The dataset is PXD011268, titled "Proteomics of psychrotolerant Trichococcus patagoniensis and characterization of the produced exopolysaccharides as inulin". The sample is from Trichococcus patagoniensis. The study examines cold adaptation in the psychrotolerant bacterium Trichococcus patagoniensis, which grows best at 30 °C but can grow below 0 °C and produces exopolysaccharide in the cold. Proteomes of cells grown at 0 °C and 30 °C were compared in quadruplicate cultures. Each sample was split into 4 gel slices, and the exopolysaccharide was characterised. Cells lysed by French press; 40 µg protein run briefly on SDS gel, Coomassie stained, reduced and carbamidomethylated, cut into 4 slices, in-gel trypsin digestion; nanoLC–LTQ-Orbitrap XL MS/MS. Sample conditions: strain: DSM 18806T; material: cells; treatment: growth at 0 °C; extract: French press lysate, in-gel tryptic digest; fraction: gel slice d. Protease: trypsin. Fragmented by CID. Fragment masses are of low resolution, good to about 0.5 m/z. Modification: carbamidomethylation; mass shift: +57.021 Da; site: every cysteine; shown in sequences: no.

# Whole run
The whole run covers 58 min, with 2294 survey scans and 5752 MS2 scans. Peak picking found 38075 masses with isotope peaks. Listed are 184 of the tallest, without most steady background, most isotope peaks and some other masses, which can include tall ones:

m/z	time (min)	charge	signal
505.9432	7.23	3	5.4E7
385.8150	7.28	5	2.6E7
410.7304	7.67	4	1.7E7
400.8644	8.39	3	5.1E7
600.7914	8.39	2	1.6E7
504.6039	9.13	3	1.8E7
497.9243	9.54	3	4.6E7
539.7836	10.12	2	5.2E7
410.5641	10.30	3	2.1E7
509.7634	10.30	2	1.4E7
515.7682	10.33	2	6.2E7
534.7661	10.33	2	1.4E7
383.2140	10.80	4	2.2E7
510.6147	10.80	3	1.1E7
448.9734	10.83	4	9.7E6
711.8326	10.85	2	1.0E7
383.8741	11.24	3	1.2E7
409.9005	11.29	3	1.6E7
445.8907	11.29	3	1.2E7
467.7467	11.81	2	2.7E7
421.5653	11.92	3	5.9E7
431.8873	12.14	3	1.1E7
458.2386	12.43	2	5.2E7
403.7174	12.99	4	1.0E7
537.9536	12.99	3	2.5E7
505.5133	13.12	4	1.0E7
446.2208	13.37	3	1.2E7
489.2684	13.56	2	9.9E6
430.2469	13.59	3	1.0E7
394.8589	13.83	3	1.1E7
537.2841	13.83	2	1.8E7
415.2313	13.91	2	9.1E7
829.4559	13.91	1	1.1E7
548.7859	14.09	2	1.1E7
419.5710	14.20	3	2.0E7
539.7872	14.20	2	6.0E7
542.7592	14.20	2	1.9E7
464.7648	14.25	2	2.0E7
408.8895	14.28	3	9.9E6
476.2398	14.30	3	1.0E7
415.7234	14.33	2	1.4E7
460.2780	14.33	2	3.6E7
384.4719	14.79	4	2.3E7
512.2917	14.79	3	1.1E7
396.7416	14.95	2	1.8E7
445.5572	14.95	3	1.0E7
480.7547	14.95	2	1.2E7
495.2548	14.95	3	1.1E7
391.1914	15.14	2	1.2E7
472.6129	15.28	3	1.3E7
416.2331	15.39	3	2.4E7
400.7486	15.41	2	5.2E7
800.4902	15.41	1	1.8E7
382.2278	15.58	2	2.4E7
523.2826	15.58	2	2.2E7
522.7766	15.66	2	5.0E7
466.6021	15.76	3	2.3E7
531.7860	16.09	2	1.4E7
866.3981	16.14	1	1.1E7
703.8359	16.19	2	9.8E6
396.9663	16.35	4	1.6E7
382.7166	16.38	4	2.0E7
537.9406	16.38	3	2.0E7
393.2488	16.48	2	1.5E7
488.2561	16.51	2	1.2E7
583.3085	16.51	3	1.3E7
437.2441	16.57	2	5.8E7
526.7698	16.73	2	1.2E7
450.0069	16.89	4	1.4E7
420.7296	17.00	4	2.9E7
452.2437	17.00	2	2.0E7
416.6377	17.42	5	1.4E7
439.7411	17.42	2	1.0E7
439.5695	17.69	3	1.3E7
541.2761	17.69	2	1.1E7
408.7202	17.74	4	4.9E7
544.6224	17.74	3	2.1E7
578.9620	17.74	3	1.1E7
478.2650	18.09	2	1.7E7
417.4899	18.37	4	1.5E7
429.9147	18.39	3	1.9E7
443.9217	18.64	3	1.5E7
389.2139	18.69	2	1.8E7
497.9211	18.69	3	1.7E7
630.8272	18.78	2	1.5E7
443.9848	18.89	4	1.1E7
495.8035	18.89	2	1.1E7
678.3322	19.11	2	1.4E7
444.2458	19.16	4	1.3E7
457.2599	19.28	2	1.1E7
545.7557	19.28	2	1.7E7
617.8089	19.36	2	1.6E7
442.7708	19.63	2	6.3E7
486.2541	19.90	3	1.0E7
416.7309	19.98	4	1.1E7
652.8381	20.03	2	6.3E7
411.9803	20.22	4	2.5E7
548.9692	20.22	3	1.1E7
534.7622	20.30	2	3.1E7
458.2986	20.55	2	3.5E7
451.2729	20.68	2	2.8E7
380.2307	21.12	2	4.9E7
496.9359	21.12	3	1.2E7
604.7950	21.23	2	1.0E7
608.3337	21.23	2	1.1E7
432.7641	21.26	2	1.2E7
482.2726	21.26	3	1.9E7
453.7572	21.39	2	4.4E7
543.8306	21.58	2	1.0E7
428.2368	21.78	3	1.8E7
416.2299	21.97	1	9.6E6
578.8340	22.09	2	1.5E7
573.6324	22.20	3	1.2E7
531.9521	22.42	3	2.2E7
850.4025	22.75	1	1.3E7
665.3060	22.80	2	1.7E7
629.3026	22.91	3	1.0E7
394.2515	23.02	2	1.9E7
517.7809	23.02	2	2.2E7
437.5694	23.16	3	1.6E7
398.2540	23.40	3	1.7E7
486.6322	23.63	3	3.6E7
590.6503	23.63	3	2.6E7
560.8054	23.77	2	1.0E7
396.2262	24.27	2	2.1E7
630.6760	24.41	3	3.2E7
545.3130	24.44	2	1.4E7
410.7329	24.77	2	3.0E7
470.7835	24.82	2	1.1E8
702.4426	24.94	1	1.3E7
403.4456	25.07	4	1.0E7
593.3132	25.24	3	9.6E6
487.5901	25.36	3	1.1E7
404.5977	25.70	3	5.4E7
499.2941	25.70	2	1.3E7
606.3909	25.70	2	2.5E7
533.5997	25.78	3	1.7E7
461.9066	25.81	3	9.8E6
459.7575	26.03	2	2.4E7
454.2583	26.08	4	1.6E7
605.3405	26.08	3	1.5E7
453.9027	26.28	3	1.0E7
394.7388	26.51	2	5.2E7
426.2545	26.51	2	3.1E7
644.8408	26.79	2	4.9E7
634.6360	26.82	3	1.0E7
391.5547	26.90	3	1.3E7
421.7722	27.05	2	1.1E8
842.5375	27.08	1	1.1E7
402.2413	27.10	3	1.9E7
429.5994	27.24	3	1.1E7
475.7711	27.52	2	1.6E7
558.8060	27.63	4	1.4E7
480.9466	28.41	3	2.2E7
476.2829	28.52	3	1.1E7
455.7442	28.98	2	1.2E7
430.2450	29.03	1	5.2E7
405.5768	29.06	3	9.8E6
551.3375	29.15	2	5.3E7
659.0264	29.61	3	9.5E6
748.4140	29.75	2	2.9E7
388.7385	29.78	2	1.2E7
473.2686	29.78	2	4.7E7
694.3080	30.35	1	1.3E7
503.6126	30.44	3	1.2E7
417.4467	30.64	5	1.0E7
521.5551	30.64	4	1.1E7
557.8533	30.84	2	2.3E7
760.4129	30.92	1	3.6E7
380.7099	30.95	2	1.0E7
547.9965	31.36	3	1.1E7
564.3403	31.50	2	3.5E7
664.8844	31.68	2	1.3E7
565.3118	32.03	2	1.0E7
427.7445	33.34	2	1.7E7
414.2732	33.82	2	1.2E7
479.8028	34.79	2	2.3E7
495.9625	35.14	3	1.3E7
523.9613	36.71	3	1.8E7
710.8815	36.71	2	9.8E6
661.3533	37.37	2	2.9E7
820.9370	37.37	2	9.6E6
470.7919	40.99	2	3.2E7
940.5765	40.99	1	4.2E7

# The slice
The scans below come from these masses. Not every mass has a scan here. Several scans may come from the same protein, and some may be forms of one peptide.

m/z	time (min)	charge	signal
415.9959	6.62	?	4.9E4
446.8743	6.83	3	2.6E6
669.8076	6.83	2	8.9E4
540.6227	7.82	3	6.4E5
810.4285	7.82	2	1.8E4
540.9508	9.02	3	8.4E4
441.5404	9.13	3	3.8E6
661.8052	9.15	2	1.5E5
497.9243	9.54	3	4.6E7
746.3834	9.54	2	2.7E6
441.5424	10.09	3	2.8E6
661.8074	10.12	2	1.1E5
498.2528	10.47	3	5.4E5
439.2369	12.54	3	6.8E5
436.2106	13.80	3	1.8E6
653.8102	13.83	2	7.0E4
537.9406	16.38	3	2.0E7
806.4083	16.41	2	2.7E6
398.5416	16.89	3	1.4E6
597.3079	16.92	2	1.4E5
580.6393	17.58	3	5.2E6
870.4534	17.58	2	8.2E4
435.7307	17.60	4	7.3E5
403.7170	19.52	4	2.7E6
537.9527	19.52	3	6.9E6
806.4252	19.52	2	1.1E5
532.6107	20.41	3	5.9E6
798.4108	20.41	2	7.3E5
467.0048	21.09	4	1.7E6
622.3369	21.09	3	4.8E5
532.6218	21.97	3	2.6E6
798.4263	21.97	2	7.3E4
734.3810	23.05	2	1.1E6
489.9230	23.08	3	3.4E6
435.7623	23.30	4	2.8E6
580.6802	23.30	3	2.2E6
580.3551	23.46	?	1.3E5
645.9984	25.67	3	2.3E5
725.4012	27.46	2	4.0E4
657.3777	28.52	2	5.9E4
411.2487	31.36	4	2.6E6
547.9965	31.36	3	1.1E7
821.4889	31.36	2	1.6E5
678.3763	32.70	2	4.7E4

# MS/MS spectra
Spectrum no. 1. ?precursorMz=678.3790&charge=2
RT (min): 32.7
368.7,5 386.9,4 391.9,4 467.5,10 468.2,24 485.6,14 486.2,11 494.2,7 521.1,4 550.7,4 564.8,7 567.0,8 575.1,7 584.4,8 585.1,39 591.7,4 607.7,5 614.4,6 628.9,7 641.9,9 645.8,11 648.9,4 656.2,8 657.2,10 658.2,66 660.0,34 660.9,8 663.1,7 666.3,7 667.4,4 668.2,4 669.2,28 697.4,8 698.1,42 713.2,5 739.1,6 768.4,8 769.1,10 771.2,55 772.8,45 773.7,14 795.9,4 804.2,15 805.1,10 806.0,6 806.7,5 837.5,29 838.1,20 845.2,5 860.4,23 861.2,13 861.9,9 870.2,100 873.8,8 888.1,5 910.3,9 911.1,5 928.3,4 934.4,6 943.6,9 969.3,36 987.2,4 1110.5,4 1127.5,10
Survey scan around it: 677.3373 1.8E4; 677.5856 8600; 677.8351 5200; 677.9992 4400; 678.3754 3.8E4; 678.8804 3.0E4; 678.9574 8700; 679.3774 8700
Best candidate: DIGTVVLPDAEVK
Match probability: 0.99
From: Cytidylate kinase (cmk, A0A2T5ILL2)
Ion assignments: {"y6": 658.2, "y7": 771.2, "y8": 870.2, "y9": 969.3, "y11": 1127.5, "b4": 386.9, "b5": 486.2, "b6": 585.1, "b7": 698.1, "b9": 910.3, "b5-H2O": 468.2, "b6-H2O": 567.0, "precursor-H2O²⁺": 669.2}

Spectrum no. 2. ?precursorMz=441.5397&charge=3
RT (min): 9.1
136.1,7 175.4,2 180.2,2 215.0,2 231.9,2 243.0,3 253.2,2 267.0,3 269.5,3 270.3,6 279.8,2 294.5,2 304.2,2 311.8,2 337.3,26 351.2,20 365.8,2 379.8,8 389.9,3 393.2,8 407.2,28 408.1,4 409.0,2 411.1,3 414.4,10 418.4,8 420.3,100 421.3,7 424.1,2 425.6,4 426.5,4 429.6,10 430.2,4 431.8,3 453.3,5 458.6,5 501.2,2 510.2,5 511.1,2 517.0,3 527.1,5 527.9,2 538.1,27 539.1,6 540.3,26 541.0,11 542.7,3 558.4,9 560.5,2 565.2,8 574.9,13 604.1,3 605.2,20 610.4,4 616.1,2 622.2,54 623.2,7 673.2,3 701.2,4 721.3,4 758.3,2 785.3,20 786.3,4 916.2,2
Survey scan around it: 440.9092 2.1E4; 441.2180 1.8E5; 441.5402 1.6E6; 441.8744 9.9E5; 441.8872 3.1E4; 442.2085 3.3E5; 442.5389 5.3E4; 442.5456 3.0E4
Best candidate: LRHMYGM(+15.99)NER
Match probability: 0.90
From: Small ribosomal subunit protein uS4 (rpsD, A0A2T5IR70)
Ion assignments: {"y4": 565.2, "y5": 622.2, "y5²⁺": 311.8, "y6": 785.3, "y6²⁺": 393.2, "y7": 916.2, "y7²⁺": 458.6, "y8²⁺": 527.1, "b2": 270.3, "b3": 407.2, "b4": 538.1, "b5": 701.2, "b5²⁺": 351.2, "b6": 758.3, "b6²⁺": 379.8, "b7²⁺": 453.3, "b9²⁺": 574.9, "y9²⁺ or y5-NH3": 605.2, "b3 isotope": 408.1, "b4 isotope": 539.1, "y5 isotope": 623.2, "y6 isotope": 786.3}

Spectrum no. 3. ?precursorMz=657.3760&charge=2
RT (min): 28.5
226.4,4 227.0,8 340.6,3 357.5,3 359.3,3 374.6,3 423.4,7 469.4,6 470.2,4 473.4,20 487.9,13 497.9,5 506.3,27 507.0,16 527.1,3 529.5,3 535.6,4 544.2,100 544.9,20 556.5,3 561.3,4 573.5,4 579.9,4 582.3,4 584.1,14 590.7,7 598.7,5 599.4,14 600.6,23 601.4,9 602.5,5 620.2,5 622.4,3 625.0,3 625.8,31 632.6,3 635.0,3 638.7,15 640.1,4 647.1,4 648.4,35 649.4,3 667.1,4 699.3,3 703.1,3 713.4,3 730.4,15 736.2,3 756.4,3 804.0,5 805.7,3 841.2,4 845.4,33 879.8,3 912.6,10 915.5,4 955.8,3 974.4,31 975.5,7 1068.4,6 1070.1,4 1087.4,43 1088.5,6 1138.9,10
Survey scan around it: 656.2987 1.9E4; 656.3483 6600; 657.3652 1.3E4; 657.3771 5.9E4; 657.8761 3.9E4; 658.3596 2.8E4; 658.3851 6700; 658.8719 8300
Best candidate: LIIEDEKNLAR
Match probability: 0.99
From: DNA-binding response OmpR family regulator (C8U37_10722, A0A2T5ILF3)
Ion assignments: {"y3": 359.3, "y4": 473.4, "y6": 730.4, "y7": 845.4, "y8": 974.4, "y8²⁺": 487.9, "y9": 1087.4, "y9²⁺": 544.2, "y10²⁺": 600.6, "b2": 227.0, "b5": 584.1, "b7": 841.2, "b9": 1068.4, "precursor-H2O²⁺": 648.4, "y8 isotope": 975.5, "y9 isotope": 1088.5}

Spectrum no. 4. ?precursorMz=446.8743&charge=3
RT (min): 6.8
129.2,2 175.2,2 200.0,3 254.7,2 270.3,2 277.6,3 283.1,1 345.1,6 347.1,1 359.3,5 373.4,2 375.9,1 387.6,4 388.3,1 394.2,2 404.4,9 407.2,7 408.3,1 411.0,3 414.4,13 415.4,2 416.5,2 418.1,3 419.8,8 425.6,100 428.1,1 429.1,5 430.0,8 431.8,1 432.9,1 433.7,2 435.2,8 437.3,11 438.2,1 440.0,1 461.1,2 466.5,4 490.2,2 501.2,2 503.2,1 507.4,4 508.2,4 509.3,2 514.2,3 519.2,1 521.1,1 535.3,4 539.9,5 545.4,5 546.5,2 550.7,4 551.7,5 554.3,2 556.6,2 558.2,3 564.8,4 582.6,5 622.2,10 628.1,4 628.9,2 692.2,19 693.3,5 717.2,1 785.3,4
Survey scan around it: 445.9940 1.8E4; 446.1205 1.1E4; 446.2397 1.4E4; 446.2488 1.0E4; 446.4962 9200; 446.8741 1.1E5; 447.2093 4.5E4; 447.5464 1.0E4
Against scan 2, the neutral mass is about 16.00 Da heavier. Recurring here: scan 2's b3, y5 and y6. Moved by the same mass, divided by the ion's charge: scan 2's b5²⁺ to 359.3, b6²⁺ to 387.6, b9²⁺ to 582.6, y7²⁺ to 466.5, y8²⁺ to 535.3.
Best candidate: LRHM(+15.99)YGM(+15.99)NER
Match probability: 0.90
From: Small ribosomal subunit protein uS4 (rpsD, A0A2T5IR70)
Ion assignments: {"y3": 418.1, "y5": 622.2, "y6": 785.3, "y7²⁺": 466.5, "y8²⁺": 535.3, "b3": 407.2, "b4²⁺": 277.6, "b5²⁺": 359.3, "b6²⁺": 387.6, "b9²⁺": 582.6, "b3 isotope": 408.3}

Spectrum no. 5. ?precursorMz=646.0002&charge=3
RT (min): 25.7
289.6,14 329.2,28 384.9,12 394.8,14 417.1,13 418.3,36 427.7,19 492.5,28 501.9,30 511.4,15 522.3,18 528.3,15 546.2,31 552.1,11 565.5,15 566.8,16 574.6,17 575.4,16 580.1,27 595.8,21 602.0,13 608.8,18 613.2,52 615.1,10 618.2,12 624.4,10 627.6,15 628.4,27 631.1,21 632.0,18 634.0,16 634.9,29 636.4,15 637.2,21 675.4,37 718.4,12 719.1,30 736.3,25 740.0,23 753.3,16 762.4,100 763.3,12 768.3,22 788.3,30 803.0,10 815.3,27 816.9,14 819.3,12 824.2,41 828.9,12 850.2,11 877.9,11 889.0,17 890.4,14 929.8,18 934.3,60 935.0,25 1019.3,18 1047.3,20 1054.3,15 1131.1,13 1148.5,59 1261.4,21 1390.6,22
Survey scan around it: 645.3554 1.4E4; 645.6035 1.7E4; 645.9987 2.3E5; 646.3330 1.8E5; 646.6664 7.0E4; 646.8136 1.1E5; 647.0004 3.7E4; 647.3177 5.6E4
Best candidate: (-17.03)-QTTVSYRDLTIEKENR
Match probability: 0.99
From: DNA-binding response OmpR family regulator (C8U37_10722, A0A2T5ILF3)
Ion assignments: {"y3": 418.3, "y4": 546.2, "y5": 675.4, "y6": 788.3, "y6²⁺": 394.8, "y8²⁺": 501.9, "y10²⁺": 637.2, "y11²⁺": 719.1, "y12²⁺": 762.4, "b7": 819.3, "b8": 934.3, "b10": 1148.5, "b10²⁺": 574.6, "b12": 1390.6, "b14²⁺": 824.2, "y10-H2O²⁺": 628.4, "b14-H2O²⁺": 815.3}

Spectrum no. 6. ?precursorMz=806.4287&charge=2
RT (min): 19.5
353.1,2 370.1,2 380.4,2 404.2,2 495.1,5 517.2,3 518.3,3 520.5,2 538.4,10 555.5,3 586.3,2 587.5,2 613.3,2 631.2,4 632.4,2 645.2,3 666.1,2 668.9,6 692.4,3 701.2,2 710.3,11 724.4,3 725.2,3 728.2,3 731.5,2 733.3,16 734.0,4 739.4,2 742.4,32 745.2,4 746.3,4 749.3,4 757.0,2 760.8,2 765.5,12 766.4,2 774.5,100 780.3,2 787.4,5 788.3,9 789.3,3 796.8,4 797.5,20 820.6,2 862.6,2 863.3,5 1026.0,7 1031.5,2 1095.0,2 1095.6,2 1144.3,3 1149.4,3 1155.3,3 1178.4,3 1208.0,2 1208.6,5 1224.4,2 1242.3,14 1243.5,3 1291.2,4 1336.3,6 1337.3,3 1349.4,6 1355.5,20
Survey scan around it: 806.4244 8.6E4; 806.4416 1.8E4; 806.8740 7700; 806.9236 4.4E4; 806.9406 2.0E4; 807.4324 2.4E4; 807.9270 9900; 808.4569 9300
Best candidate: KKLSEYAM(+15.99)QLQEK
Match probability: 0.99
From: Small ribosomal subunit protein uS4 (rpsD, A0A2T5IR70)
Ion assignments: {"y4": 517.2, "y5": 645.2, "y7": 863.3, "y9": 1155.3, "y10": 1242.3, "y11": 1355.5, "y12²⁺": 742.4, "b3": 370.1, "b5": 586.3, "b6": 749.3, "b10": 1208.6, "y10-H2O": 1224.4, "b3-NH3": 353.1, "b12²⁺ or y12-H2O²⁺": 733.3, "precursor-H2O²⁺": 797.5}

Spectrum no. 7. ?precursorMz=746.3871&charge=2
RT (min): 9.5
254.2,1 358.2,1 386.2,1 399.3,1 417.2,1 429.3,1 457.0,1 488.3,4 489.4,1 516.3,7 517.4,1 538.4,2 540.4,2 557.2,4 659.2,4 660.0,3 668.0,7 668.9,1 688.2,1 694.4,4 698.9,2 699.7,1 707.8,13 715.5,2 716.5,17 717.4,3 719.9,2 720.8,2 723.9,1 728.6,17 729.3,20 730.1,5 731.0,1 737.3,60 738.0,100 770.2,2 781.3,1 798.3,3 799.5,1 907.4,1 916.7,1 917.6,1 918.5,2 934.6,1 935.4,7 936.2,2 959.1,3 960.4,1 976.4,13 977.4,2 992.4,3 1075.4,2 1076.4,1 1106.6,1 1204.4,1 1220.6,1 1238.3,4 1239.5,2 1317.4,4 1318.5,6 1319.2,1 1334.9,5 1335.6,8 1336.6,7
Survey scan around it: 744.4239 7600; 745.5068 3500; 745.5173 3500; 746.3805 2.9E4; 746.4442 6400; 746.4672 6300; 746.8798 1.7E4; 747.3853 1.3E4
Best candidate: RPYVPGQHGPNNR
Match probability: 0.99
From: Small ribosomal subunit protein uS4 (rpsD, A0A2T5IR70)
Ion assignments: {"y5": 557.2, "y6": 694.4, "y9": 976.4, "y10²⁺": 538.4, "y12": 1335.6, "b4": 516.3, "b7": 798.3, "b8": 935.4, "b9": 992.4, "y12-NH3": 1318.5, "precursor-H2O²⁺": 737.3, "b4 isotope": 517.4, "b7 isotope": 799.5, "b8 isotope": 936.2, "y9 isotope": 977.4, "y12 isotope": 1336.6}

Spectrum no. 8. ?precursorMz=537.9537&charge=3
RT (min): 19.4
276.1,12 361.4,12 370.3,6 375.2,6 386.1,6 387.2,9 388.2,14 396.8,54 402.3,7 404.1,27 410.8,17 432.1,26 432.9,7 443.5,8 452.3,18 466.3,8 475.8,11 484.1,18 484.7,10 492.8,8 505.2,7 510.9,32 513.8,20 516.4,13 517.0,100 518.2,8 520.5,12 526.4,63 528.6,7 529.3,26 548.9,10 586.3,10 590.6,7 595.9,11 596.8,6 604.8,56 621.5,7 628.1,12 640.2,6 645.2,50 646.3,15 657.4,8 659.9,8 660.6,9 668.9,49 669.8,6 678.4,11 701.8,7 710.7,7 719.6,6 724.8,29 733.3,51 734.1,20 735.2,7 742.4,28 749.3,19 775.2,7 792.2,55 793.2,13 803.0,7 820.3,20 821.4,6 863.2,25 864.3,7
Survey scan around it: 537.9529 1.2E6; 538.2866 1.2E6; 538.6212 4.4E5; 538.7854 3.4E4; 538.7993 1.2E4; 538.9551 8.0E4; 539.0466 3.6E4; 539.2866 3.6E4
The same neutral mass as scan 6, at another charge and at about the same time. Recurring here: scan 6's b5, b6, y4, y5, y7 and y12²⁺.
Best candidate: KKLSEYAM(+15.99)QLQEK
Match probability: 0.99
From: Small ribosomal subunit protein uS4 (rpsD, A0A2T5IR70)
Ion assignments: {"y2": 276.1, "y3": 404.1, "y4": 517.0, "y5": 645.2, "y6": 792.2, "y6²⁺": 396.8, "y7": 863.2, "y7²⁺": 432.1, "y8²⁺": 513.8, "y11²⁺": 678.4, "y12²⁺": 742.4, "b5": 586.3, "b6": 749.3, "b6²⁺": 375.2, "b7": 820.3, "b7²⁺": 410.8, "b8²⁺": 484.1, "b10²⁺": 604.8, "b11²⁺": 668.9, "b12²⁺": 733.3, "y3-H2O": 386.1, "b11-H2O²⁺": 659.9, "y5 isotope": 646.3, "y6 isotope": 793.2, "b7 isotope": 821.4, "y7 isotope": 864.3}

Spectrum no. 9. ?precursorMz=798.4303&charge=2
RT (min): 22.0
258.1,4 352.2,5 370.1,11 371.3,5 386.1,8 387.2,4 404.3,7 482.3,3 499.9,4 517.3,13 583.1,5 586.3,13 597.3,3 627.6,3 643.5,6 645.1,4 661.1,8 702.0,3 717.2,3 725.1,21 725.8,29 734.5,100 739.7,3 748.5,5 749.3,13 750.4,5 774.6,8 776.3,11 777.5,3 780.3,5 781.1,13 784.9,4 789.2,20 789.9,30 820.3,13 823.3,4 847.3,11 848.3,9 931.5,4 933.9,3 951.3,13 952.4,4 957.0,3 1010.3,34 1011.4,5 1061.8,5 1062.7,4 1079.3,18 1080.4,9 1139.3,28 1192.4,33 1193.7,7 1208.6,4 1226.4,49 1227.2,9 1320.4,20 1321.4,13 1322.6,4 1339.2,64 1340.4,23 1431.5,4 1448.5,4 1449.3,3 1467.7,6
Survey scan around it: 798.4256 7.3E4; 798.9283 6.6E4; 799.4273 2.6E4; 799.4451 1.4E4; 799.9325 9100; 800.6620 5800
Relative to scan 8, this peptide measures about 15.99 Da lighter. Recurring here: that scan's b5, b6, b7, y3, y4 and y5. Moved by the same mass, divided by the ion's charge: scan 8's y6 to 776.3, y7 to 847.3, y12²⁺ to 734.5.
Best candidate: KKLSEYAMQLQEK
Match probability: 0.99
From: Small ribosomal subunit protein uS4 (rpsD, A0A2T5IR70)
Ion assignments: {"y3": 404.3, "y4": 517.3, "y5": 645.1, "y6": 776.3, "y7": 847.3, "y8": 1010.3, "y9": 1139.3, "y10": 1226.4, "y11": 1339.2, "y12": 1467.7, "y12²⁺": 734.5, "b3": 370.1, "b5": 586.3, "b6": 749.3, "b7": 820.3, "b8": 951.3, "b9": 1079.3, "b10": 1192.4, "b11": 1320.4, "y2-H2O": 258.1, "y3-H2O": 386.1, "b3-H2O": 352.2, "b12-H2O": 1431.5, "b12²⁺ or y12-H2O²⁺": 725.1, "precursor-H2O²⁺": 789.2, "b6 isotope": 750.4, "y6 isotope": 777.5, "b8 isotope": 952.4, "y8 isotope": 1011.4, "b9 isotope": 1080.4, "b11 isotope": 1321.4, "y11 isotope": 1340.4}

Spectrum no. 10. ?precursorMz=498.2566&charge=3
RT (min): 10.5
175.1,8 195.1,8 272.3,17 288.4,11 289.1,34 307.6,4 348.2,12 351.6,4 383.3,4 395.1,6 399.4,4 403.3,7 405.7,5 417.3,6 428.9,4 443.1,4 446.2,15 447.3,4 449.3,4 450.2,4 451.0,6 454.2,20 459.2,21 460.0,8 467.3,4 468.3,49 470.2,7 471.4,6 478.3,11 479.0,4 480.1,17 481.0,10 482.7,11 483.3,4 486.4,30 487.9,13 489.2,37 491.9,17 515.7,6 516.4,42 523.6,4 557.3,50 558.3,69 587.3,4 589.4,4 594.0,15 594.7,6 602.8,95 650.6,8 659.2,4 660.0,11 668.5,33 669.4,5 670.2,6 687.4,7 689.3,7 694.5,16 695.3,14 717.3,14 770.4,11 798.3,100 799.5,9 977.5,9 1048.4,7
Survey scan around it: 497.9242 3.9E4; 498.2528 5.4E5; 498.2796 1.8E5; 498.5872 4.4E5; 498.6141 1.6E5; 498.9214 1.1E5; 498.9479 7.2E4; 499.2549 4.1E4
Best candidate: RPYVPGQHGPN(+0.98)NR
Match probability: 0.95
From: Small ribosomal subunit protein uS4 (rpsD, A0A2T5IR70)
Ion assignments: {"y1": 175.1, "y2": 289.1, "y5": 558.3, "y6²⁺": 348.2, "y9": 977.5, "y9²⁺": 489.2, "y12²⁺": 668.5, "y12³⁺": 446.2, "b3": 417.3, "b4": 516.4, "b6": 670.2, "b7": 798.3, "b8²⁺": 468.3, "b11²⁺": 602.8, "b12²⁺": 660.0, "y2-NH3": 272.3, "b8-H2O²⁺": 459.2, "b9-H2O²⁺": 487.9, "b11-H2O²⁺": 594.0}

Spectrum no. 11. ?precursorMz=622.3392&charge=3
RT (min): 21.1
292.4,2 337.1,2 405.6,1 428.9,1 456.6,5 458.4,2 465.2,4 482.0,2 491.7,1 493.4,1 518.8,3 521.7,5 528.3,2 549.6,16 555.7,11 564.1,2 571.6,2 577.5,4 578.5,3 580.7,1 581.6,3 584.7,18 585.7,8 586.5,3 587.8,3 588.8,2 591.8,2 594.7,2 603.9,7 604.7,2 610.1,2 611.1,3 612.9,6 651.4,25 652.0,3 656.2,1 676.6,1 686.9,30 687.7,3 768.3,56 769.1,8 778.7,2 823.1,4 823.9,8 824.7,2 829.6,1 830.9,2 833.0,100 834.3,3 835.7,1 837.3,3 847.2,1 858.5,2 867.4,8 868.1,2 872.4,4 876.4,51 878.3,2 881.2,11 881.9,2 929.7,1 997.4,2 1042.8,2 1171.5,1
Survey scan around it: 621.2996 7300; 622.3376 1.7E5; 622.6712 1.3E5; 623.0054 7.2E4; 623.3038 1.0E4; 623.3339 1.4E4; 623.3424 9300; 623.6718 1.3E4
Best candidate: LSEYAMQLQEKQKLR
Match probability: 0.99
From: Small ribosomal subunit protein uS4 (rpsD, A0A2T5IR70)
Ion assignments: {"y10²⁺": 651.4, "y11²⁺": 686.9, "y12²⁺": 768.3, "y13²⁺": 833.0, "y13³⁺": 555.7, "y14²⁺": 876.4, "y14³⁺": 584.7, "y13-H2O²⁺": 823.9, "y14-H2O²⁺": 867.4}

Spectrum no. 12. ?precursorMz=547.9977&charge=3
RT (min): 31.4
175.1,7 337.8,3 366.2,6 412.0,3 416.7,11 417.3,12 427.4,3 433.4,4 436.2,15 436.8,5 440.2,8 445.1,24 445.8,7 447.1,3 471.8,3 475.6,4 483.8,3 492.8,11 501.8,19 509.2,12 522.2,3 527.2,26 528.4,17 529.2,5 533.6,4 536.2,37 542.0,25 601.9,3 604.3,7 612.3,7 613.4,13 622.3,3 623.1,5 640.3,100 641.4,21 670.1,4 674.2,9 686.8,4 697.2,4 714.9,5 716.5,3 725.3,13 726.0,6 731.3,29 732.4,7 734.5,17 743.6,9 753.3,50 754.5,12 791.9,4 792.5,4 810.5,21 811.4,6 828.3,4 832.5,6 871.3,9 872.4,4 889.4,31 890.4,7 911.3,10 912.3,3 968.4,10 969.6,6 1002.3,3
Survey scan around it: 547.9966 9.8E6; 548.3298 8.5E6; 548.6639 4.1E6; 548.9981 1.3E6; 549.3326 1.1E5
Best candidate: RLGISLLGTGKELER
Match probability: 0.99
From: Small ribosomal subunit protein uS4 (rpsD, A0A2T5IR70)
Ion assignments: {"y1": 175.1, "y5": 674.2, "y6": 731.3, "y7": 832.5, "y7²⁺": 416.7, "y8": 889.4, "y8²⁺": 445.1, "y9²⁺": 501.8, "y11²⁺": 601.9, "y13²⁺": 686.8, "y14²⁺": 743.6, "b4": 440.2, "b5": 527.2, "b6": 640.3, "b7": 753.3, "b8": 810.5, "b9": 911.3, "b10": 968.4, "b12²⁺": 613.4, "y8-H2O²⁺": 436.2, "y9-H2O²⁺": 492.8, "b5-H2O": 509.2, "b6-H2O": 622.3, "b14-H2O²⁺": 725.3, "b14²⁺ or y14-H2O²⁺": 734.5, "precursor-H2O³⁺": 542.0, "b6 isotope": 641.4, "y6 isotope": 732.4, "b7 isotope": 754.5, "b8 isotope": 811.4, "y8 isotope": 890.4, "b9 isotope": 912.3}

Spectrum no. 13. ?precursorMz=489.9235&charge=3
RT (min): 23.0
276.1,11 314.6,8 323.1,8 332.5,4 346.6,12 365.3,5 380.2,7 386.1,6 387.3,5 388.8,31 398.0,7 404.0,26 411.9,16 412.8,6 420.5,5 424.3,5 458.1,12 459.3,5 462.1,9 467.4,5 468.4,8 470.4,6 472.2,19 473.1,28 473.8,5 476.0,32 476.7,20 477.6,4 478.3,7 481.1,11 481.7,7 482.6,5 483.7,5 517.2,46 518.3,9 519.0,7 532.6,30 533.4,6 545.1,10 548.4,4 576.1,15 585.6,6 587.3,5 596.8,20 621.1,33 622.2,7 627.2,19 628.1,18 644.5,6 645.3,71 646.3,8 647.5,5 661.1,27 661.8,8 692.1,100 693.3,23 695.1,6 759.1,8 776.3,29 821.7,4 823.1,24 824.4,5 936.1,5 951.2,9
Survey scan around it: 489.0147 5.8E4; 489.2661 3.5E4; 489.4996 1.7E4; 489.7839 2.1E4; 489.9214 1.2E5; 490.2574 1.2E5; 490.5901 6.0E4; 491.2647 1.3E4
Compared with scan 9, the neutral mass is about 128.10 Da lighter. Recurring here: that scan's y3, y4, y5 and y6. Shifted by that mass: that scan's b5 to 458.1 (b4 here), b6 to 621.1 (b5 here), b9 to 951.2 (b8 here).
Best candidate: KLSEYAMQLQEK
Match probability: 0.99
From: Small ribosomal subunit protein uS4 (rpsD, A0A2T5IR70)
Ion assignments: {"y2": 276.1, "y3": 404.0, "y4": 517.2, "y5": 645.3, "y5²⁺": 323.1, "y6": 776.3, "y6²⁺": 388.8, "y7²⁺": 424.3, "b4": 458.1, "b5": 621.1, "b6²⁺": 346.6, "b8": 951.2, "b8²⁺": 476.0, "b9²⁺": 532.6, "b10²⁺": 596.8, "y3-H2O": 386.1, "y5-H2O": 627.2, "b11²⁺ or y11-H2O²⁺": 661.1, "y4 isotope": 518.3, "b5 isotope": 622.2, "y5 isotope": 646.3}

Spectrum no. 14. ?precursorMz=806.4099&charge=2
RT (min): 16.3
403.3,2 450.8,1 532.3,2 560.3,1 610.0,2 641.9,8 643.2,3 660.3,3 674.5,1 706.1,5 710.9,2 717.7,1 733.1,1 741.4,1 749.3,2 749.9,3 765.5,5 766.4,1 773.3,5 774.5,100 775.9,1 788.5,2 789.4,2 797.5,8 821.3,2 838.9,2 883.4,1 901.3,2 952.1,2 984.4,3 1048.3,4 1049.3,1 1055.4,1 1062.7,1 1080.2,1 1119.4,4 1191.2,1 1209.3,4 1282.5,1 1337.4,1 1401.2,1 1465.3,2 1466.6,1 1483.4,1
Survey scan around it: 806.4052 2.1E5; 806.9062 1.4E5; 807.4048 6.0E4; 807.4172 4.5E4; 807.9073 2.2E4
Best candidate: LSEYAM(+15.99)QLQEKQK
Match probability: 0.99
From: Small ribosomal subunit protein uS4 (rpsD, A0A2T5IR70)
Ion assignments: {"y4": 532.3, "y5": 660.3, "y6": 773.3, "y7": 901.3, "y8": 1048.3, "y9": 1119.4, "y11²⁺": 706.1, "y12²⁺": 749.9, "b10": 1209.3, "b12": 1465.3, "y5-NH3": 643.2, "y8 isotope": 1049.3}

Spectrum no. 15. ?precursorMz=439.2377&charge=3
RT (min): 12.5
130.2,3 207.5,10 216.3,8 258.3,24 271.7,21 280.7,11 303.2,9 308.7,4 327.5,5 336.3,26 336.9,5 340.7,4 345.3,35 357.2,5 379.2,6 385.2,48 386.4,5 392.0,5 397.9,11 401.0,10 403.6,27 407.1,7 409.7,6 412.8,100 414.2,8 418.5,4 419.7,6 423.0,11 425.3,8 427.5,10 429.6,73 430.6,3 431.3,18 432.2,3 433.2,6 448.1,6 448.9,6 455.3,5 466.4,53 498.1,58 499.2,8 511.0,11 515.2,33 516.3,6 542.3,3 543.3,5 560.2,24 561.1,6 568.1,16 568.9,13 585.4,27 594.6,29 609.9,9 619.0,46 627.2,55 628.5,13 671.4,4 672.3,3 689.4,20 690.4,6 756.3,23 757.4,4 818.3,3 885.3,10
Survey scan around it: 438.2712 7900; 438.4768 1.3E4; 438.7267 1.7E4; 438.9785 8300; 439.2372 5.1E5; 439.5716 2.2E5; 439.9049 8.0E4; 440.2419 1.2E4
Best candidate: RIDIEEEQRK
Match probability: 0.99
From: DNA-binding response OmpR family regulator (C8U37_10722, A0A2T5ILF3)
Ion assignments: {"y2": 303.2, "y3": 431.3, "y3²⁺": 216.3, "y4": 560.2, "y4²⁺": 280.7, "y5": 689.4, "y5²⁺": 345.3, "y6": 818.3, "y6²⁺": 409.7, "y7²⁺": 466.4, "b3": 385.2, "b4": 498.1, "b5": 627.2, "b6": 756.3, "b7": 885.3, "b9²⁺": 585.4, "y3-NH3": 414.2, "y4-H2O": 542.3, "y4-NH3": 543.3, "y5-H2O²⁺": 336.3, "a3": 357.2, "b3 isotope": 386.4, "y3 isotope": 432.2, "b4 isotope": 499.2, "y4 isotope": 561.1, "y5 isotope": 690.4, "b6 isotope": 757.4}

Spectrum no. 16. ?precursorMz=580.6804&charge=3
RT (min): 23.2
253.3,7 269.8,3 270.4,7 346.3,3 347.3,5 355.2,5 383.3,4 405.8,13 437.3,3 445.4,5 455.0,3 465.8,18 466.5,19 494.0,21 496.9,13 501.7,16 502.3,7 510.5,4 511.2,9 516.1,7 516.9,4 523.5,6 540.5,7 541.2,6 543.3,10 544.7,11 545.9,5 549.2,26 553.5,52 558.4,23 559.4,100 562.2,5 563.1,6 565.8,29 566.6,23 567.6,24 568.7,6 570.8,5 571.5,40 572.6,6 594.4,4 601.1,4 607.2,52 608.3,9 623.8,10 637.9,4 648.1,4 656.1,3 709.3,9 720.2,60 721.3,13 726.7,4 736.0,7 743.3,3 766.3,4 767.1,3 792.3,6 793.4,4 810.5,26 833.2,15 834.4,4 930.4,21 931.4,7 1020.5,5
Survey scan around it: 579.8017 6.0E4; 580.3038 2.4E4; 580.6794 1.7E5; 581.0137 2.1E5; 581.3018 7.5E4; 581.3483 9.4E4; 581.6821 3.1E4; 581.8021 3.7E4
Best candidate: LRPVKDTPIIIM(+15.99)TAR
Match probability: 0.99
From: DNA-binding response OmpR family regulator (C8U37_10722, A0A2T5ILF3)
Ion assignments: {"y4": 494.0, "y5": 607.2, "y6": 720.2, "y7": 833.2, "y8": 930.4, "y8²⁺": 465.8, "y11²⁺": 637.9, "y13²⁺": 736.0, "b5": 594.4, "b6": 709.3, "b7": 810.5, "b7²⁺": 405.8, "b9": 1020.5, "b9²⁺": 511.2, "b10²⁺": 567.6, "b11²⁺": 623.8, "b9-H2O²⁺": 501.7, "b10-H2O²⁺": 558.4, "y5 isotope": 608.3, "y6 isotope": 721.3, "y7 isotope": 834.4, "y8 isotope": 931.4}

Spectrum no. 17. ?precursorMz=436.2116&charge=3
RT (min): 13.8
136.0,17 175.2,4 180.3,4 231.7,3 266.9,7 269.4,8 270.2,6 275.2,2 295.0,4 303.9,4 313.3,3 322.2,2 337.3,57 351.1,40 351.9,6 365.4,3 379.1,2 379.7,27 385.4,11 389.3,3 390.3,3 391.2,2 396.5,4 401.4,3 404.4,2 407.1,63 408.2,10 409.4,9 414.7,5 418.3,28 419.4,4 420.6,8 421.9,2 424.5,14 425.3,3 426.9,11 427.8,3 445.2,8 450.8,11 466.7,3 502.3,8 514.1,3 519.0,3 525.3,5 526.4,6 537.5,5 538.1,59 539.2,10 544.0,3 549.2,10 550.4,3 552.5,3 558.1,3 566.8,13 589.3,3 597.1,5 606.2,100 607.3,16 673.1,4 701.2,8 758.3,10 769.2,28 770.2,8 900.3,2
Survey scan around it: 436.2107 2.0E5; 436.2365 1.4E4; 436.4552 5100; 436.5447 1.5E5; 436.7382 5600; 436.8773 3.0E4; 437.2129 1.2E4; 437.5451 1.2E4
Compared with scan 2, the neutral mass is about 15.98 Da lighter. The peaks in common include scan 2's b3, b4, b5, b5²⁺, b6 and b6²⁺. Moved by the same mass, divided by the ion's charge: that scan's b7²⁺ to 445.2, b9²⁺ to 566.8, y4 to 549.2, y5 to 606.2, y6 to 769.2.
Best candidate: LRHMYGMNER
Match probability: 0.99
From: Small ribosomal subunit protein uS4 (rpsD, A0A2T5IR70)
Ion assignments: {"y1": 175.2, "y3": 418.3, "y4": 549.2, "y5": 606.2, "y6": 769.2, "y6²⁺": 385.4, "y7": 900.3, "y7²⁺": 450.8, "y9²⁺": 597.1, "b3": 407.1, "b4": 538.1, "b4²⁺": 269.4, "b5": 701.2, "b5²⁺": 351.1, "b6": 758.3, "b6²⁺": 379.7, "b7²⁺": 445.2, "b8²⁺": 502.3, "b9²⁺": 566.8, "b3-H2O": 389.3, "immonium Y": 136.0, "b3 isotope": 408.2, "y3 isotope": 419.4, "b4 isotope": 539.2, "y4 isotope": 550.4, "y5 isotope": 607.3, "y6 isotope": 770.2}

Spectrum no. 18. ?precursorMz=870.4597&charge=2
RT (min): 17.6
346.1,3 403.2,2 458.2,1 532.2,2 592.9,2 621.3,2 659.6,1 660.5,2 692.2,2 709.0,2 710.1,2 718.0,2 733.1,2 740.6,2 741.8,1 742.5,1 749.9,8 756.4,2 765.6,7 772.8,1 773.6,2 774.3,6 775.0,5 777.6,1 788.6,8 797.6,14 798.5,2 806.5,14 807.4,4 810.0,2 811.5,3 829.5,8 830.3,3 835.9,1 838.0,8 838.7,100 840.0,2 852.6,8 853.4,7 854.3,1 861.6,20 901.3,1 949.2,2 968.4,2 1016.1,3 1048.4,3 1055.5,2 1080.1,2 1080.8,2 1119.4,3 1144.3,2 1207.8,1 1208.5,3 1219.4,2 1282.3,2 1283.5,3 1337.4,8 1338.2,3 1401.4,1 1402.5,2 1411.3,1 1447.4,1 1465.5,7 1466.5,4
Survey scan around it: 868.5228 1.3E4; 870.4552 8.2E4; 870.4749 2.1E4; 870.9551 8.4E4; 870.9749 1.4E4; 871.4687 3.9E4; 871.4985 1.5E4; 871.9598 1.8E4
Against scan 14, the neutral mass is about 128.10 Da heavier. Shared peaks include scan 14's y8, y9 and y12²⁺. Moved by the same mass: that scan's b10 to 1337.4 (b11 here).
Best candidate: KLSEYAM(+15.99)QLQEKQK
Match probability: 0.99
From: Small ribosomal subunit protein uS4 (rpsD, A0A2T5IR70)
Ion assignments: {"y3": 403.2, "y8": 1048.4, "y9": 1119.4, "y10": 1282.3, "y12²⁺": 749.9, "y13²⁺": 806.5, "b10": 1208.5, "b11": 1337.4, "b12": 1465.5, "b13-H2O²⁺ or b13-NH3²⁺": 788.6, "b13²⁺ or y13-H2O²⁺": 797.6, "precursor-H2O²⁺": 861.6, "b11 isotope": 1338.2, "b12 isotope": 1466.5}

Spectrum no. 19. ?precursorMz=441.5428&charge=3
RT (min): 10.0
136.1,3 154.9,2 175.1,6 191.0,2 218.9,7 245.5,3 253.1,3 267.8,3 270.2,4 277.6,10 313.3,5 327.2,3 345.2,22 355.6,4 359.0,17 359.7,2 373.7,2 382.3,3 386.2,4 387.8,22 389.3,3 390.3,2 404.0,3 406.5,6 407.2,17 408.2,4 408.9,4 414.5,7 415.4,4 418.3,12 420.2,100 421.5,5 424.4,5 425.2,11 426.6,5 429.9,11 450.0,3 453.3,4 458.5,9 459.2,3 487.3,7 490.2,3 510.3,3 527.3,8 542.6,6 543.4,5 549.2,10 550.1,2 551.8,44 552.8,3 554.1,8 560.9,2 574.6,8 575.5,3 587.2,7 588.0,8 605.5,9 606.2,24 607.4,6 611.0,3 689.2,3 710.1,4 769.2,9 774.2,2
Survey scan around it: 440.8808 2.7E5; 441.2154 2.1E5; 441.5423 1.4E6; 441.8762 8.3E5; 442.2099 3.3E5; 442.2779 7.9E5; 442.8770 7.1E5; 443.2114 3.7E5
The same precursor as scan 2. A modification may sit on another residue here, which would move the fragments between the two sites. Recurring here: scan 2's b2, b3, y7²⁺ and y8²⁺.
Best candidate: LRHM(+15.99)YGMNER
Match probability: 0.99
From: Small ribosomal subunit protein uS4 (rpsD, A0A2T5IR70)
Ion assignments: {"y1": 175.1, "y3": 418.3, "y4": 549.2, "y5": 606.2, "y6": 769.2, "y7²⁺": 458.5, "y8²⁺": 527.3, "y9²⁺": 605.5, "b2": 270.2, "b3": 407.2, "b4": 554.1, "b4²⁺": 277.6, "b5²⁺": 359.0, "b6": 774.2, "b6²⁺": 387.8, "b3 isotope": 408.2, "y4 isotope": 550.1, "y5 isotope": 607.4}

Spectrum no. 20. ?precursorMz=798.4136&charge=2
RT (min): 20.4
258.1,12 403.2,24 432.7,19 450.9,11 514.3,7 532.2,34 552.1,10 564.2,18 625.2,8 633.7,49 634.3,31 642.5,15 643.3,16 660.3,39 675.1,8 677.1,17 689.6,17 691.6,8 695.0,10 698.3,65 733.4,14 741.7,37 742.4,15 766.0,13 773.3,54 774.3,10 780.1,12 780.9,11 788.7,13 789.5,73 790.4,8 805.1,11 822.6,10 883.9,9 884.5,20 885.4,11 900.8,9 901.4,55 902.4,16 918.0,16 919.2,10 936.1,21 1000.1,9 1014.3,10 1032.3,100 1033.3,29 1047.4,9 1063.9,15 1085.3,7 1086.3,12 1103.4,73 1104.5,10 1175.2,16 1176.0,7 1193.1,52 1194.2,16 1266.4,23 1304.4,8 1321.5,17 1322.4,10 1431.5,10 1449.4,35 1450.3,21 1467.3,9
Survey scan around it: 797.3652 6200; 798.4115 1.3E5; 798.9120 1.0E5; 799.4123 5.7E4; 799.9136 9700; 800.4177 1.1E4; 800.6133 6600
Against scan 14, this peptide measures about 15.99 Da lighter. Shared peaks include scan 14's y4, y5, y6 and y7. Moved by the same mass, divided by the ion's charge: that scan's b12 to 1449.4, y8 to 1032.3, y9 to 1103.4, y11²⁺ to 698.3, y12²⁺ to 741.7.
Best candidate: LSEYAMQLQEKQK
Match probability: 0.99
From: Small ribosomal subunit protein uS4 (rpsD, A0A2T5IR70)
Ion assignments: {"y3": 403.2, "y4": 532.2, "y5": 660.3, "y6": 773.3, "y7": 901.4, "y8": 1032.3, "y9": 1103.4, "y9²⁺": 552.1, "y10": 1266.4, "y10²⁺": 633.7, "y11²⁺": 698.3, "y12²⁺": 741.7, "b5": 564.2, "b6": 695.0, "b11": 1321.5, "b12": 1449.4, "y2-NH3": 258.1, "y4-H2O": 514.3, "y9-H2O": 1085.3, "y9-NH3": 1086.3, "b6-H2O": 677.1, "b7-H2O": 805.1, "b9-NH3": 1047.4, "b11-NH3": 1304.4, "b12-H2O": 1431.5, "precursor-H2O²⁺": 789.5, "y6 isotope": 774.3, "y7 isotope": 902.4, "y8 isotope": 1033.3, "y9 isotope": 1104.5, "b11 isotope": 1322.4, "b12 isotope": 1450.3}

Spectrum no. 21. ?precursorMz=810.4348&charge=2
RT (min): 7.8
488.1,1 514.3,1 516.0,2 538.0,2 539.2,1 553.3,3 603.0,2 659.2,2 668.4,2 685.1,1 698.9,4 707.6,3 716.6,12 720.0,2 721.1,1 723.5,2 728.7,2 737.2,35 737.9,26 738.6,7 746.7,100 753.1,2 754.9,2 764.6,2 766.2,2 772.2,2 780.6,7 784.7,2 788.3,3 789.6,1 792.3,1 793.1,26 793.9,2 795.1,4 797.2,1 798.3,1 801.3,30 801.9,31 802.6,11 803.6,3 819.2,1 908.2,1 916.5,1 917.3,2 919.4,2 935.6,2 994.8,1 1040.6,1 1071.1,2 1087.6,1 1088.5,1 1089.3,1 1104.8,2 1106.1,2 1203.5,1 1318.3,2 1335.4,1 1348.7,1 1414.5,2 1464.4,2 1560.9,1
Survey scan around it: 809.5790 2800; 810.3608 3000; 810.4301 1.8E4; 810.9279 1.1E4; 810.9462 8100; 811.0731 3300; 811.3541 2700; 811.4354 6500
Best candidate: RPYVPGQHGPNNRK
Match probability: 0.98
From: Small ribosomal subunit protein uS4 (rpsD, A0A2T5IR70)
Ion assignments: {"b13²⁺": 737.2, "b7-H2O": 780.6, "precursor-H2O²⁺": 801.3}

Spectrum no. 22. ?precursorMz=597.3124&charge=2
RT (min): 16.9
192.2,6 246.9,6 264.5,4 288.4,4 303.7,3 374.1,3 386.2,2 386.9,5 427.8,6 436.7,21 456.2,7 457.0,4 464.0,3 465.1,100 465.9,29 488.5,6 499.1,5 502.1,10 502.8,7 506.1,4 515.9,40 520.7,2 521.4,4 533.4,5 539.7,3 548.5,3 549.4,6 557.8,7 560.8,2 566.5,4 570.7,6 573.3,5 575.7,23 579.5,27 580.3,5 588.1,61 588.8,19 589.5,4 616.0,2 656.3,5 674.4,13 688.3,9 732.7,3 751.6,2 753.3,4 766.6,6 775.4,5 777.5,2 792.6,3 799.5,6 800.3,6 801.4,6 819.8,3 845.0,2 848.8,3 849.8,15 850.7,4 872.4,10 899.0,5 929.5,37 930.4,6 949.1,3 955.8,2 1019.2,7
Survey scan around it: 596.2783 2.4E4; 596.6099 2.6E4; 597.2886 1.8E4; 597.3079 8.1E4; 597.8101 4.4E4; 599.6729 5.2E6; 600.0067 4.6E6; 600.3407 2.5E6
Best candidate: YTGPSWKQAR
Match probability: 0.99
From: Small ribosomal subunit protein uS4 (rpsD, A0A2T5IR70)
Ion assignments: {"y3": 374.1, "y4": 502.1, "y5": 688.3, "y6": 775.4, "y7": 872.4, "y7²⁺": 436.7, "y8": 929.5, "y8²⁺": 465.1, "y9²⁺": 515.9, "b5": 506.1, "b2-H2O": 246.9, "b6-H2O": 674.4, "precursor-H2O²⁺": 588.1}

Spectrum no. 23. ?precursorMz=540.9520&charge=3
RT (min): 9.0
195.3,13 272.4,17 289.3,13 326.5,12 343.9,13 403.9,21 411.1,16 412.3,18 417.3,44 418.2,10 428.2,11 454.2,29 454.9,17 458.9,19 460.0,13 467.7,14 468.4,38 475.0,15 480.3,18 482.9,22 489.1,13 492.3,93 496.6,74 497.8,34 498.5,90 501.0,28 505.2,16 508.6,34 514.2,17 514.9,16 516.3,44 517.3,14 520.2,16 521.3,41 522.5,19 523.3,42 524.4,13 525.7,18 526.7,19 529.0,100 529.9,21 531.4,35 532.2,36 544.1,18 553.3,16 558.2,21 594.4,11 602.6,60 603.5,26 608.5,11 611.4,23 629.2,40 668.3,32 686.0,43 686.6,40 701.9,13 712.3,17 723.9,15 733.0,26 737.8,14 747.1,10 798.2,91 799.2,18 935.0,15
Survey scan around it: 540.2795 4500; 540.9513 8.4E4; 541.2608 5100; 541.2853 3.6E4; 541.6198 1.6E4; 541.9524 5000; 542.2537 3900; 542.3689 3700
Relative to scan 10, this peptide measures about 128.09 Da heavier. Shared peaks include scan 10's b4, b7 and b8²⁺. Moved by the same mass, divided by the ion's charge: that scan's y5 to 686.6 (y6 here), y6²⁺ to 412.3 (y7²⁺ here), y9²⁺ to 553.3 (y10²⁺ here), y12²⁺ to 733.0 (y13²⁺ here), y12³⁺ to 489.1 (y13³⁺ here).
Best candidate: RPYVPGQHGPN(+0.98)NRK
Match probability: 0.60
Also possible: RPYVPGQHGPNN(+0.98)RK (0.35)
From: Small ribosomal subunit protein uS4 (rpsD, A0A2T5IR70)
Ion assignments (first sequence): {"y4": 532.2, "y5": 629.2, "y6": 686.6, "y7²⁺": 412.3, "y9²⁺": 505.2, "y10²⁺": 553.3, "y13²⁺": 733.0, "y13³⁺": 489.1, "b4": 516.3, "b7": 798.2, "b8²⁺": 468.4, "b9²⁺": 496.6, "b13²⁺": 737.8, "b13³⁺": 492.3, "y4-H2O": 514.2, "y5-H2O": 611.4, "y6-H2O": 668.3, "y3 or b3": 417.3, "b11²⁺ or y11²⁺": 602.6, "b4 isotope": 517.3, "b7 isotope": 799.2}

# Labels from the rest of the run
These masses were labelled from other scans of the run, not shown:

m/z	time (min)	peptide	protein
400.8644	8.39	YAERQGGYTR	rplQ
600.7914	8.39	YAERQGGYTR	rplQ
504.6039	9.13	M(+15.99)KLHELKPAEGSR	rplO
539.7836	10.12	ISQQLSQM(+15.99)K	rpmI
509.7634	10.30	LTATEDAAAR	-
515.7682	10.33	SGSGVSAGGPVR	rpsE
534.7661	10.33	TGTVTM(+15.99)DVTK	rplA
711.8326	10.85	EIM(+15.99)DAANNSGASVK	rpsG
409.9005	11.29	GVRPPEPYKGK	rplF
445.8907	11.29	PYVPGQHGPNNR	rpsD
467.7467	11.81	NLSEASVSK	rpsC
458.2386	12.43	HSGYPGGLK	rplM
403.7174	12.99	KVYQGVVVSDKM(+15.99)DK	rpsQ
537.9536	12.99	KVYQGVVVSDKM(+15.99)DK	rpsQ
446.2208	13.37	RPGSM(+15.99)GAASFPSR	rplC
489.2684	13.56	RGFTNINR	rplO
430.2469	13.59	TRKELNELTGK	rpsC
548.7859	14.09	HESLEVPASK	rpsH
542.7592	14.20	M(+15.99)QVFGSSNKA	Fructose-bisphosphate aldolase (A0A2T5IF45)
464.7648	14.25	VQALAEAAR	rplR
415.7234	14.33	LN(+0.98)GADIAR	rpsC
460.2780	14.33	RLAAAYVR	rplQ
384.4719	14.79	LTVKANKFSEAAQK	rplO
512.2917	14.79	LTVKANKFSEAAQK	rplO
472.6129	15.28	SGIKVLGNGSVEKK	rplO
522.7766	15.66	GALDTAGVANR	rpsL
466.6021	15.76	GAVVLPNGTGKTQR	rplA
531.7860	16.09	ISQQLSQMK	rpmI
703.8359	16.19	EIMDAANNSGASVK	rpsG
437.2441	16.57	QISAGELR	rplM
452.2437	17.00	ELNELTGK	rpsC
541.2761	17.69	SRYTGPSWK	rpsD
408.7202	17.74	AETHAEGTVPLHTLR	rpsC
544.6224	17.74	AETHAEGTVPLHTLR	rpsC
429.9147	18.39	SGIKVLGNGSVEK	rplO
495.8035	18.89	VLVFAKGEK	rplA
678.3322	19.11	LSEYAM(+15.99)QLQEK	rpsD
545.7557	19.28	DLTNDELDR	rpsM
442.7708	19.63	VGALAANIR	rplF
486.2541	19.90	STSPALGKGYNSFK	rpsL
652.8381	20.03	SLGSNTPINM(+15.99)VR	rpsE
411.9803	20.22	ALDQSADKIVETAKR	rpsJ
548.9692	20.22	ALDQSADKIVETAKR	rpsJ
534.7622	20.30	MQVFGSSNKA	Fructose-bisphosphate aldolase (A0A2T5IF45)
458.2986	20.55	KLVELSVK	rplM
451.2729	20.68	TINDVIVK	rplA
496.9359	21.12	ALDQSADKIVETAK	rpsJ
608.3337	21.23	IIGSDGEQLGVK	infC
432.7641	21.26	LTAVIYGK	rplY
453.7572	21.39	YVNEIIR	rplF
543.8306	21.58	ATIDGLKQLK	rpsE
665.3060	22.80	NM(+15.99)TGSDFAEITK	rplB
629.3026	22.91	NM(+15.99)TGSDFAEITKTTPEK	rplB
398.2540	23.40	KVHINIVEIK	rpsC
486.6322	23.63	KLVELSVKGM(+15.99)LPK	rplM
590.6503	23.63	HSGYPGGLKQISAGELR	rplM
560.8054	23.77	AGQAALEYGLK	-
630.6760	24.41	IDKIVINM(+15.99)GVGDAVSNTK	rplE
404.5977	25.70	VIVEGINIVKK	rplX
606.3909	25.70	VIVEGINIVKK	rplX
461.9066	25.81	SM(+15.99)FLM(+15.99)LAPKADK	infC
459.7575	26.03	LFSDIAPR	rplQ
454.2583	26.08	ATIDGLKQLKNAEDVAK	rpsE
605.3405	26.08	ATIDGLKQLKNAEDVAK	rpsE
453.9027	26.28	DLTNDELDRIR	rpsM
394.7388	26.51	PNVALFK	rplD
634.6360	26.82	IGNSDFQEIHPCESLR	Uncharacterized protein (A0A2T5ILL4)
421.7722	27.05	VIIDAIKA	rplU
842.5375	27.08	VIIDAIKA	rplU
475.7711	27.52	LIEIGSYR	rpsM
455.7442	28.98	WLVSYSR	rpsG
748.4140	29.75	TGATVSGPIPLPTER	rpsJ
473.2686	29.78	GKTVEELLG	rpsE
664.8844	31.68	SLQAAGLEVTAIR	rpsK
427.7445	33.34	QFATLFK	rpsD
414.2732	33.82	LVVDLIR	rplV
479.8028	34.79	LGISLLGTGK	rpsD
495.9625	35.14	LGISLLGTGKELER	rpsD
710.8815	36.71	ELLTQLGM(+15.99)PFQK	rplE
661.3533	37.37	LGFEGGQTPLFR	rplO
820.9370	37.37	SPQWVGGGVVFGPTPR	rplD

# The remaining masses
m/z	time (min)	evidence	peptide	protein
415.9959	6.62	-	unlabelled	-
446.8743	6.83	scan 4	LRHM(+15.99)YGM(+15.99)NER	rpsD
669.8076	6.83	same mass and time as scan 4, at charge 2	LRHM(+15.99)YGM(+15.99)NER	rpsD
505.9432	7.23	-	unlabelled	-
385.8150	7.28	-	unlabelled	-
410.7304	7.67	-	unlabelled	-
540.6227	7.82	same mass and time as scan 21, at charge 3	RPYVPGQHGPNNRK	rpsD
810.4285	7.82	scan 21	RPYVPGQHGPNNRK	rpsD
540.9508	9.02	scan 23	RPYVPGQHGPN(+0.98)NRK (site uncertain)	rpsD
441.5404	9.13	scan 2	LRHMYGM(+15.99)NER	rpsD
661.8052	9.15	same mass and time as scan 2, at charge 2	LRHMYGM(+15.99)NER	rpsD
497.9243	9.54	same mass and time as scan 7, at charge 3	RPYVPGQHGPNNR	rpsD
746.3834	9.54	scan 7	RPYVPGQHGPNNR	rpsD
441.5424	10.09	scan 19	LRHM(+15.99)YGMNER	rpsD
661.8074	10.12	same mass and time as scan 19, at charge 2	LRHM(+15.99)YGMNER	rpsD
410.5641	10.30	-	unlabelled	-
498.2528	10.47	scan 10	RPYVPGQHGPN(+0.98)NR	rpsD
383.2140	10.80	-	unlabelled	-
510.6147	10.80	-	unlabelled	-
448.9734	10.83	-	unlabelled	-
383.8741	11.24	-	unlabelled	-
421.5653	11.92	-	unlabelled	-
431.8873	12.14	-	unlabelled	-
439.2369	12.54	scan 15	RIDIEEEQRK	DNA-binding response OmpR family regulator (A0A2T5ILF3)
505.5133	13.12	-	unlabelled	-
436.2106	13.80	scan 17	LRHMYGMNER	rpsD
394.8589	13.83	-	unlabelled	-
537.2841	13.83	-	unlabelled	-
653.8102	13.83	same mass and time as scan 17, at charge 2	LRHMYGMNER	rpsD
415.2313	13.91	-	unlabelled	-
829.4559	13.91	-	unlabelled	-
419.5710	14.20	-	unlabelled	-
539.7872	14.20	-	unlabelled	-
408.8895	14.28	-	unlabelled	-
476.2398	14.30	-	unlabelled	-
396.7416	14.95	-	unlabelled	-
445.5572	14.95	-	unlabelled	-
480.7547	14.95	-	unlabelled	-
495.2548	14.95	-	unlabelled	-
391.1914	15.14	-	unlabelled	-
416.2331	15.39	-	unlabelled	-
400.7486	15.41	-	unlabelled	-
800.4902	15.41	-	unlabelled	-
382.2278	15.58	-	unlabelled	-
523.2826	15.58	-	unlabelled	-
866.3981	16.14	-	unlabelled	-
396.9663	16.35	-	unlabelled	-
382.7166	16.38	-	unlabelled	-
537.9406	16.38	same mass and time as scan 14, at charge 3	LSEYAM(+15.99)QLQEKQK	rpsD
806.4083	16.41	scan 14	LSEYAM(+15.99)QLQEKQK	rpsD
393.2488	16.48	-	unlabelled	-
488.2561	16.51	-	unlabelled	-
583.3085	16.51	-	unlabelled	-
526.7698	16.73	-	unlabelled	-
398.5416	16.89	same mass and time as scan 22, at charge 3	YTGPSWKQAR	rpsD
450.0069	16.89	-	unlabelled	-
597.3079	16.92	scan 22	YTGPSWKQAR	rpsD
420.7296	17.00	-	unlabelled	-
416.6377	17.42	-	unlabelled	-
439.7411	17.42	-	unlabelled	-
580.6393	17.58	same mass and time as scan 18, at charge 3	KLSEYAM(+15.99)QLQEKQK	rpsD
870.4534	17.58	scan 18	KLSEYAM(+15.99)QLQEKQK	rpsD
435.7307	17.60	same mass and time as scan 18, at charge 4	KLSEYAM(+15.99)QLQEKQK	rpsD
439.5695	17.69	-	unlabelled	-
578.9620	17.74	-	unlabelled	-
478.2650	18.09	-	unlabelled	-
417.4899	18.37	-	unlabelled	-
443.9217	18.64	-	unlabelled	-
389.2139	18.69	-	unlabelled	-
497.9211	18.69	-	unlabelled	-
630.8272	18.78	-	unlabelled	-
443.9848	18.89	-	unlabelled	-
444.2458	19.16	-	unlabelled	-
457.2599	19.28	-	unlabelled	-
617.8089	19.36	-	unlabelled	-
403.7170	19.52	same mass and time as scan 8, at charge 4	KKLSEYAM(+15.99)QLQEK	rpsD
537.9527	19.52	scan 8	KKLSEYAM(+15.99)QLQEK	rpsD
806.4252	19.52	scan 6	KKLSEYAM(+15.99)QLQEK	rpsD
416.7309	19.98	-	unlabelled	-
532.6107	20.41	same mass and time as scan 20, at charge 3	LSEYAMQLQEKQK	rpsD
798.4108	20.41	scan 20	LSEYAMQLQEKQK	rpsD
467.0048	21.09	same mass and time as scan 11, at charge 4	LSEYAMQLQEKQKLR	rpsD
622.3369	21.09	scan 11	LSEYAMQLQEKQKLR	rpsD
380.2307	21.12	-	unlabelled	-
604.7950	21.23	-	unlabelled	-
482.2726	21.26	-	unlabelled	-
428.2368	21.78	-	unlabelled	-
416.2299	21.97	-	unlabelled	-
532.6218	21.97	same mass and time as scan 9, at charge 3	KKLSEYAMQLQEK	rpsD
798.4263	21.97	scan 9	KKLSEYAMQLQEK	rpsD
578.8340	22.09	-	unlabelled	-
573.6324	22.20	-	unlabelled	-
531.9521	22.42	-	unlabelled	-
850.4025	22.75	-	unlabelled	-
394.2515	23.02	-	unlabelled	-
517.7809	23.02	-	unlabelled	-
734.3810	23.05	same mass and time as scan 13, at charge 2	KLSEYAMQLQEK	rpsD
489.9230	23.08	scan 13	KLSEYAMQLQEK	rpsD
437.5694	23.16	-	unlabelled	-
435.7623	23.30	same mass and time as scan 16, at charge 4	LRPVKDTPIIIM(+15.99)TAR	DNA-binding response OmpR family regulator (A0A2T5ILF3)
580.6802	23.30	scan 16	LRPVKDTPIIIM(+15.99)TAR	DNA-binding response OmpR family regulator (A0A2T5ILF3)
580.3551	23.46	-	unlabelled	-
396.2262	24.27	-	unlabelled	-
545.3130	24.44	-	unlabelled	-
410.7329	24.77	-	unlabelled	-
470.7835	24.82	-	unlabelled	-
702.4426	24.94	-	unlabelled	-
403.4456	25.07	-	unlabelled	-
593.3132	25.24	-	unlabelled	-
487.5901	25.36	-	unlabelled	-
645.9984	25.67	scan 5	(-17.03)-QTTVSYRDLTIEKENR	DNA-binding response OmpR family regulator (A0A2T5ILF3)
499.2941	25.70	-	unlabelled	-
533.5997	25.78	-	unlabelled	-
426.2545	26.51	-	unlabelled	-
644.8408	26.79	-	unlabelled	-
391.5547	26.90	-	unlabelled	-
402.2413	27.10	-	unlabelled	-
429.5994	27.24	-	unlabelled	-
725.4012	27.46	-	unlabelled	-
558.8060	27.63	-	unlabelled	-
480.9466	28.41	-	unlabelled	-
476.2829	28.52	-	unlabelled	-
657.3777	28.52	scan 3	LIIEDEKNLAR	DNA-binding response OmpR family regulator (A0A2T5ILF3)
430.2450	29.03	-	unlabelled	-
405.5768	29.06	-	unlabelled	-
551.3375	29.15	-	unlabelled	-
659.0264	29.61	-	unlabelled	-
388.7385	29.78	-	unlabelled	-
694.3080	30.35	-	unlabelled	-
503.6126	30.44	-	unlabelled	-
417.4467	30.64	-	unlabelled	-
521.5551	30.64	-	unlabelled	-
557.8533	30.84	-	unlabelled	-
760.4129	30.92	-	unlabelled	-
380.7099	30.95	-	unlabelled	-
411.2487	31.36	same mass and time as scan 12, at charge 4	RLGISLLGTGKELER	rpsD
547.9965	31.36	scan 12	RLGISLLGTGKELER	rpsD
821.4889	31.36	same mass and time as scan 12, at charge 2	RLGISLLGTGKELER	rpsD
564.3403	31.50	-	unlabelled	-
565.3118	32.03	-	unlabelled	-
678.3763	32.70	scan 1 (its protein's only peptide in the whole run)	DIGTVVLPDAEVK	cmk (rests on one peptide)
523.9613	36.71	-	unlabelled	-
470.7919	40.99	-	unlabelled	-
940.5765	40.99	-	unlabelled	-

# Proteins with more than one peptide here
- Scans 2, 4, 6, 7, 8, 9, 10, 11, 12, 13, 14, 17, 18, 19, 20, 21, 22 and 23: 10 peptides of Small ribosomal subunit protein uS4 (rpsD, A0A2T5IR70). These scans cover residues 4-66 of its 203 residues.
- Scans 3, 5, 15 and 16: 4 peptides of DNA-binding response OmpR family regulator (C8U37_10722, A0A2T5ILF3). These scans cover residues 10-20, 72-86, 123-132 and 135-150 of its 233 residues.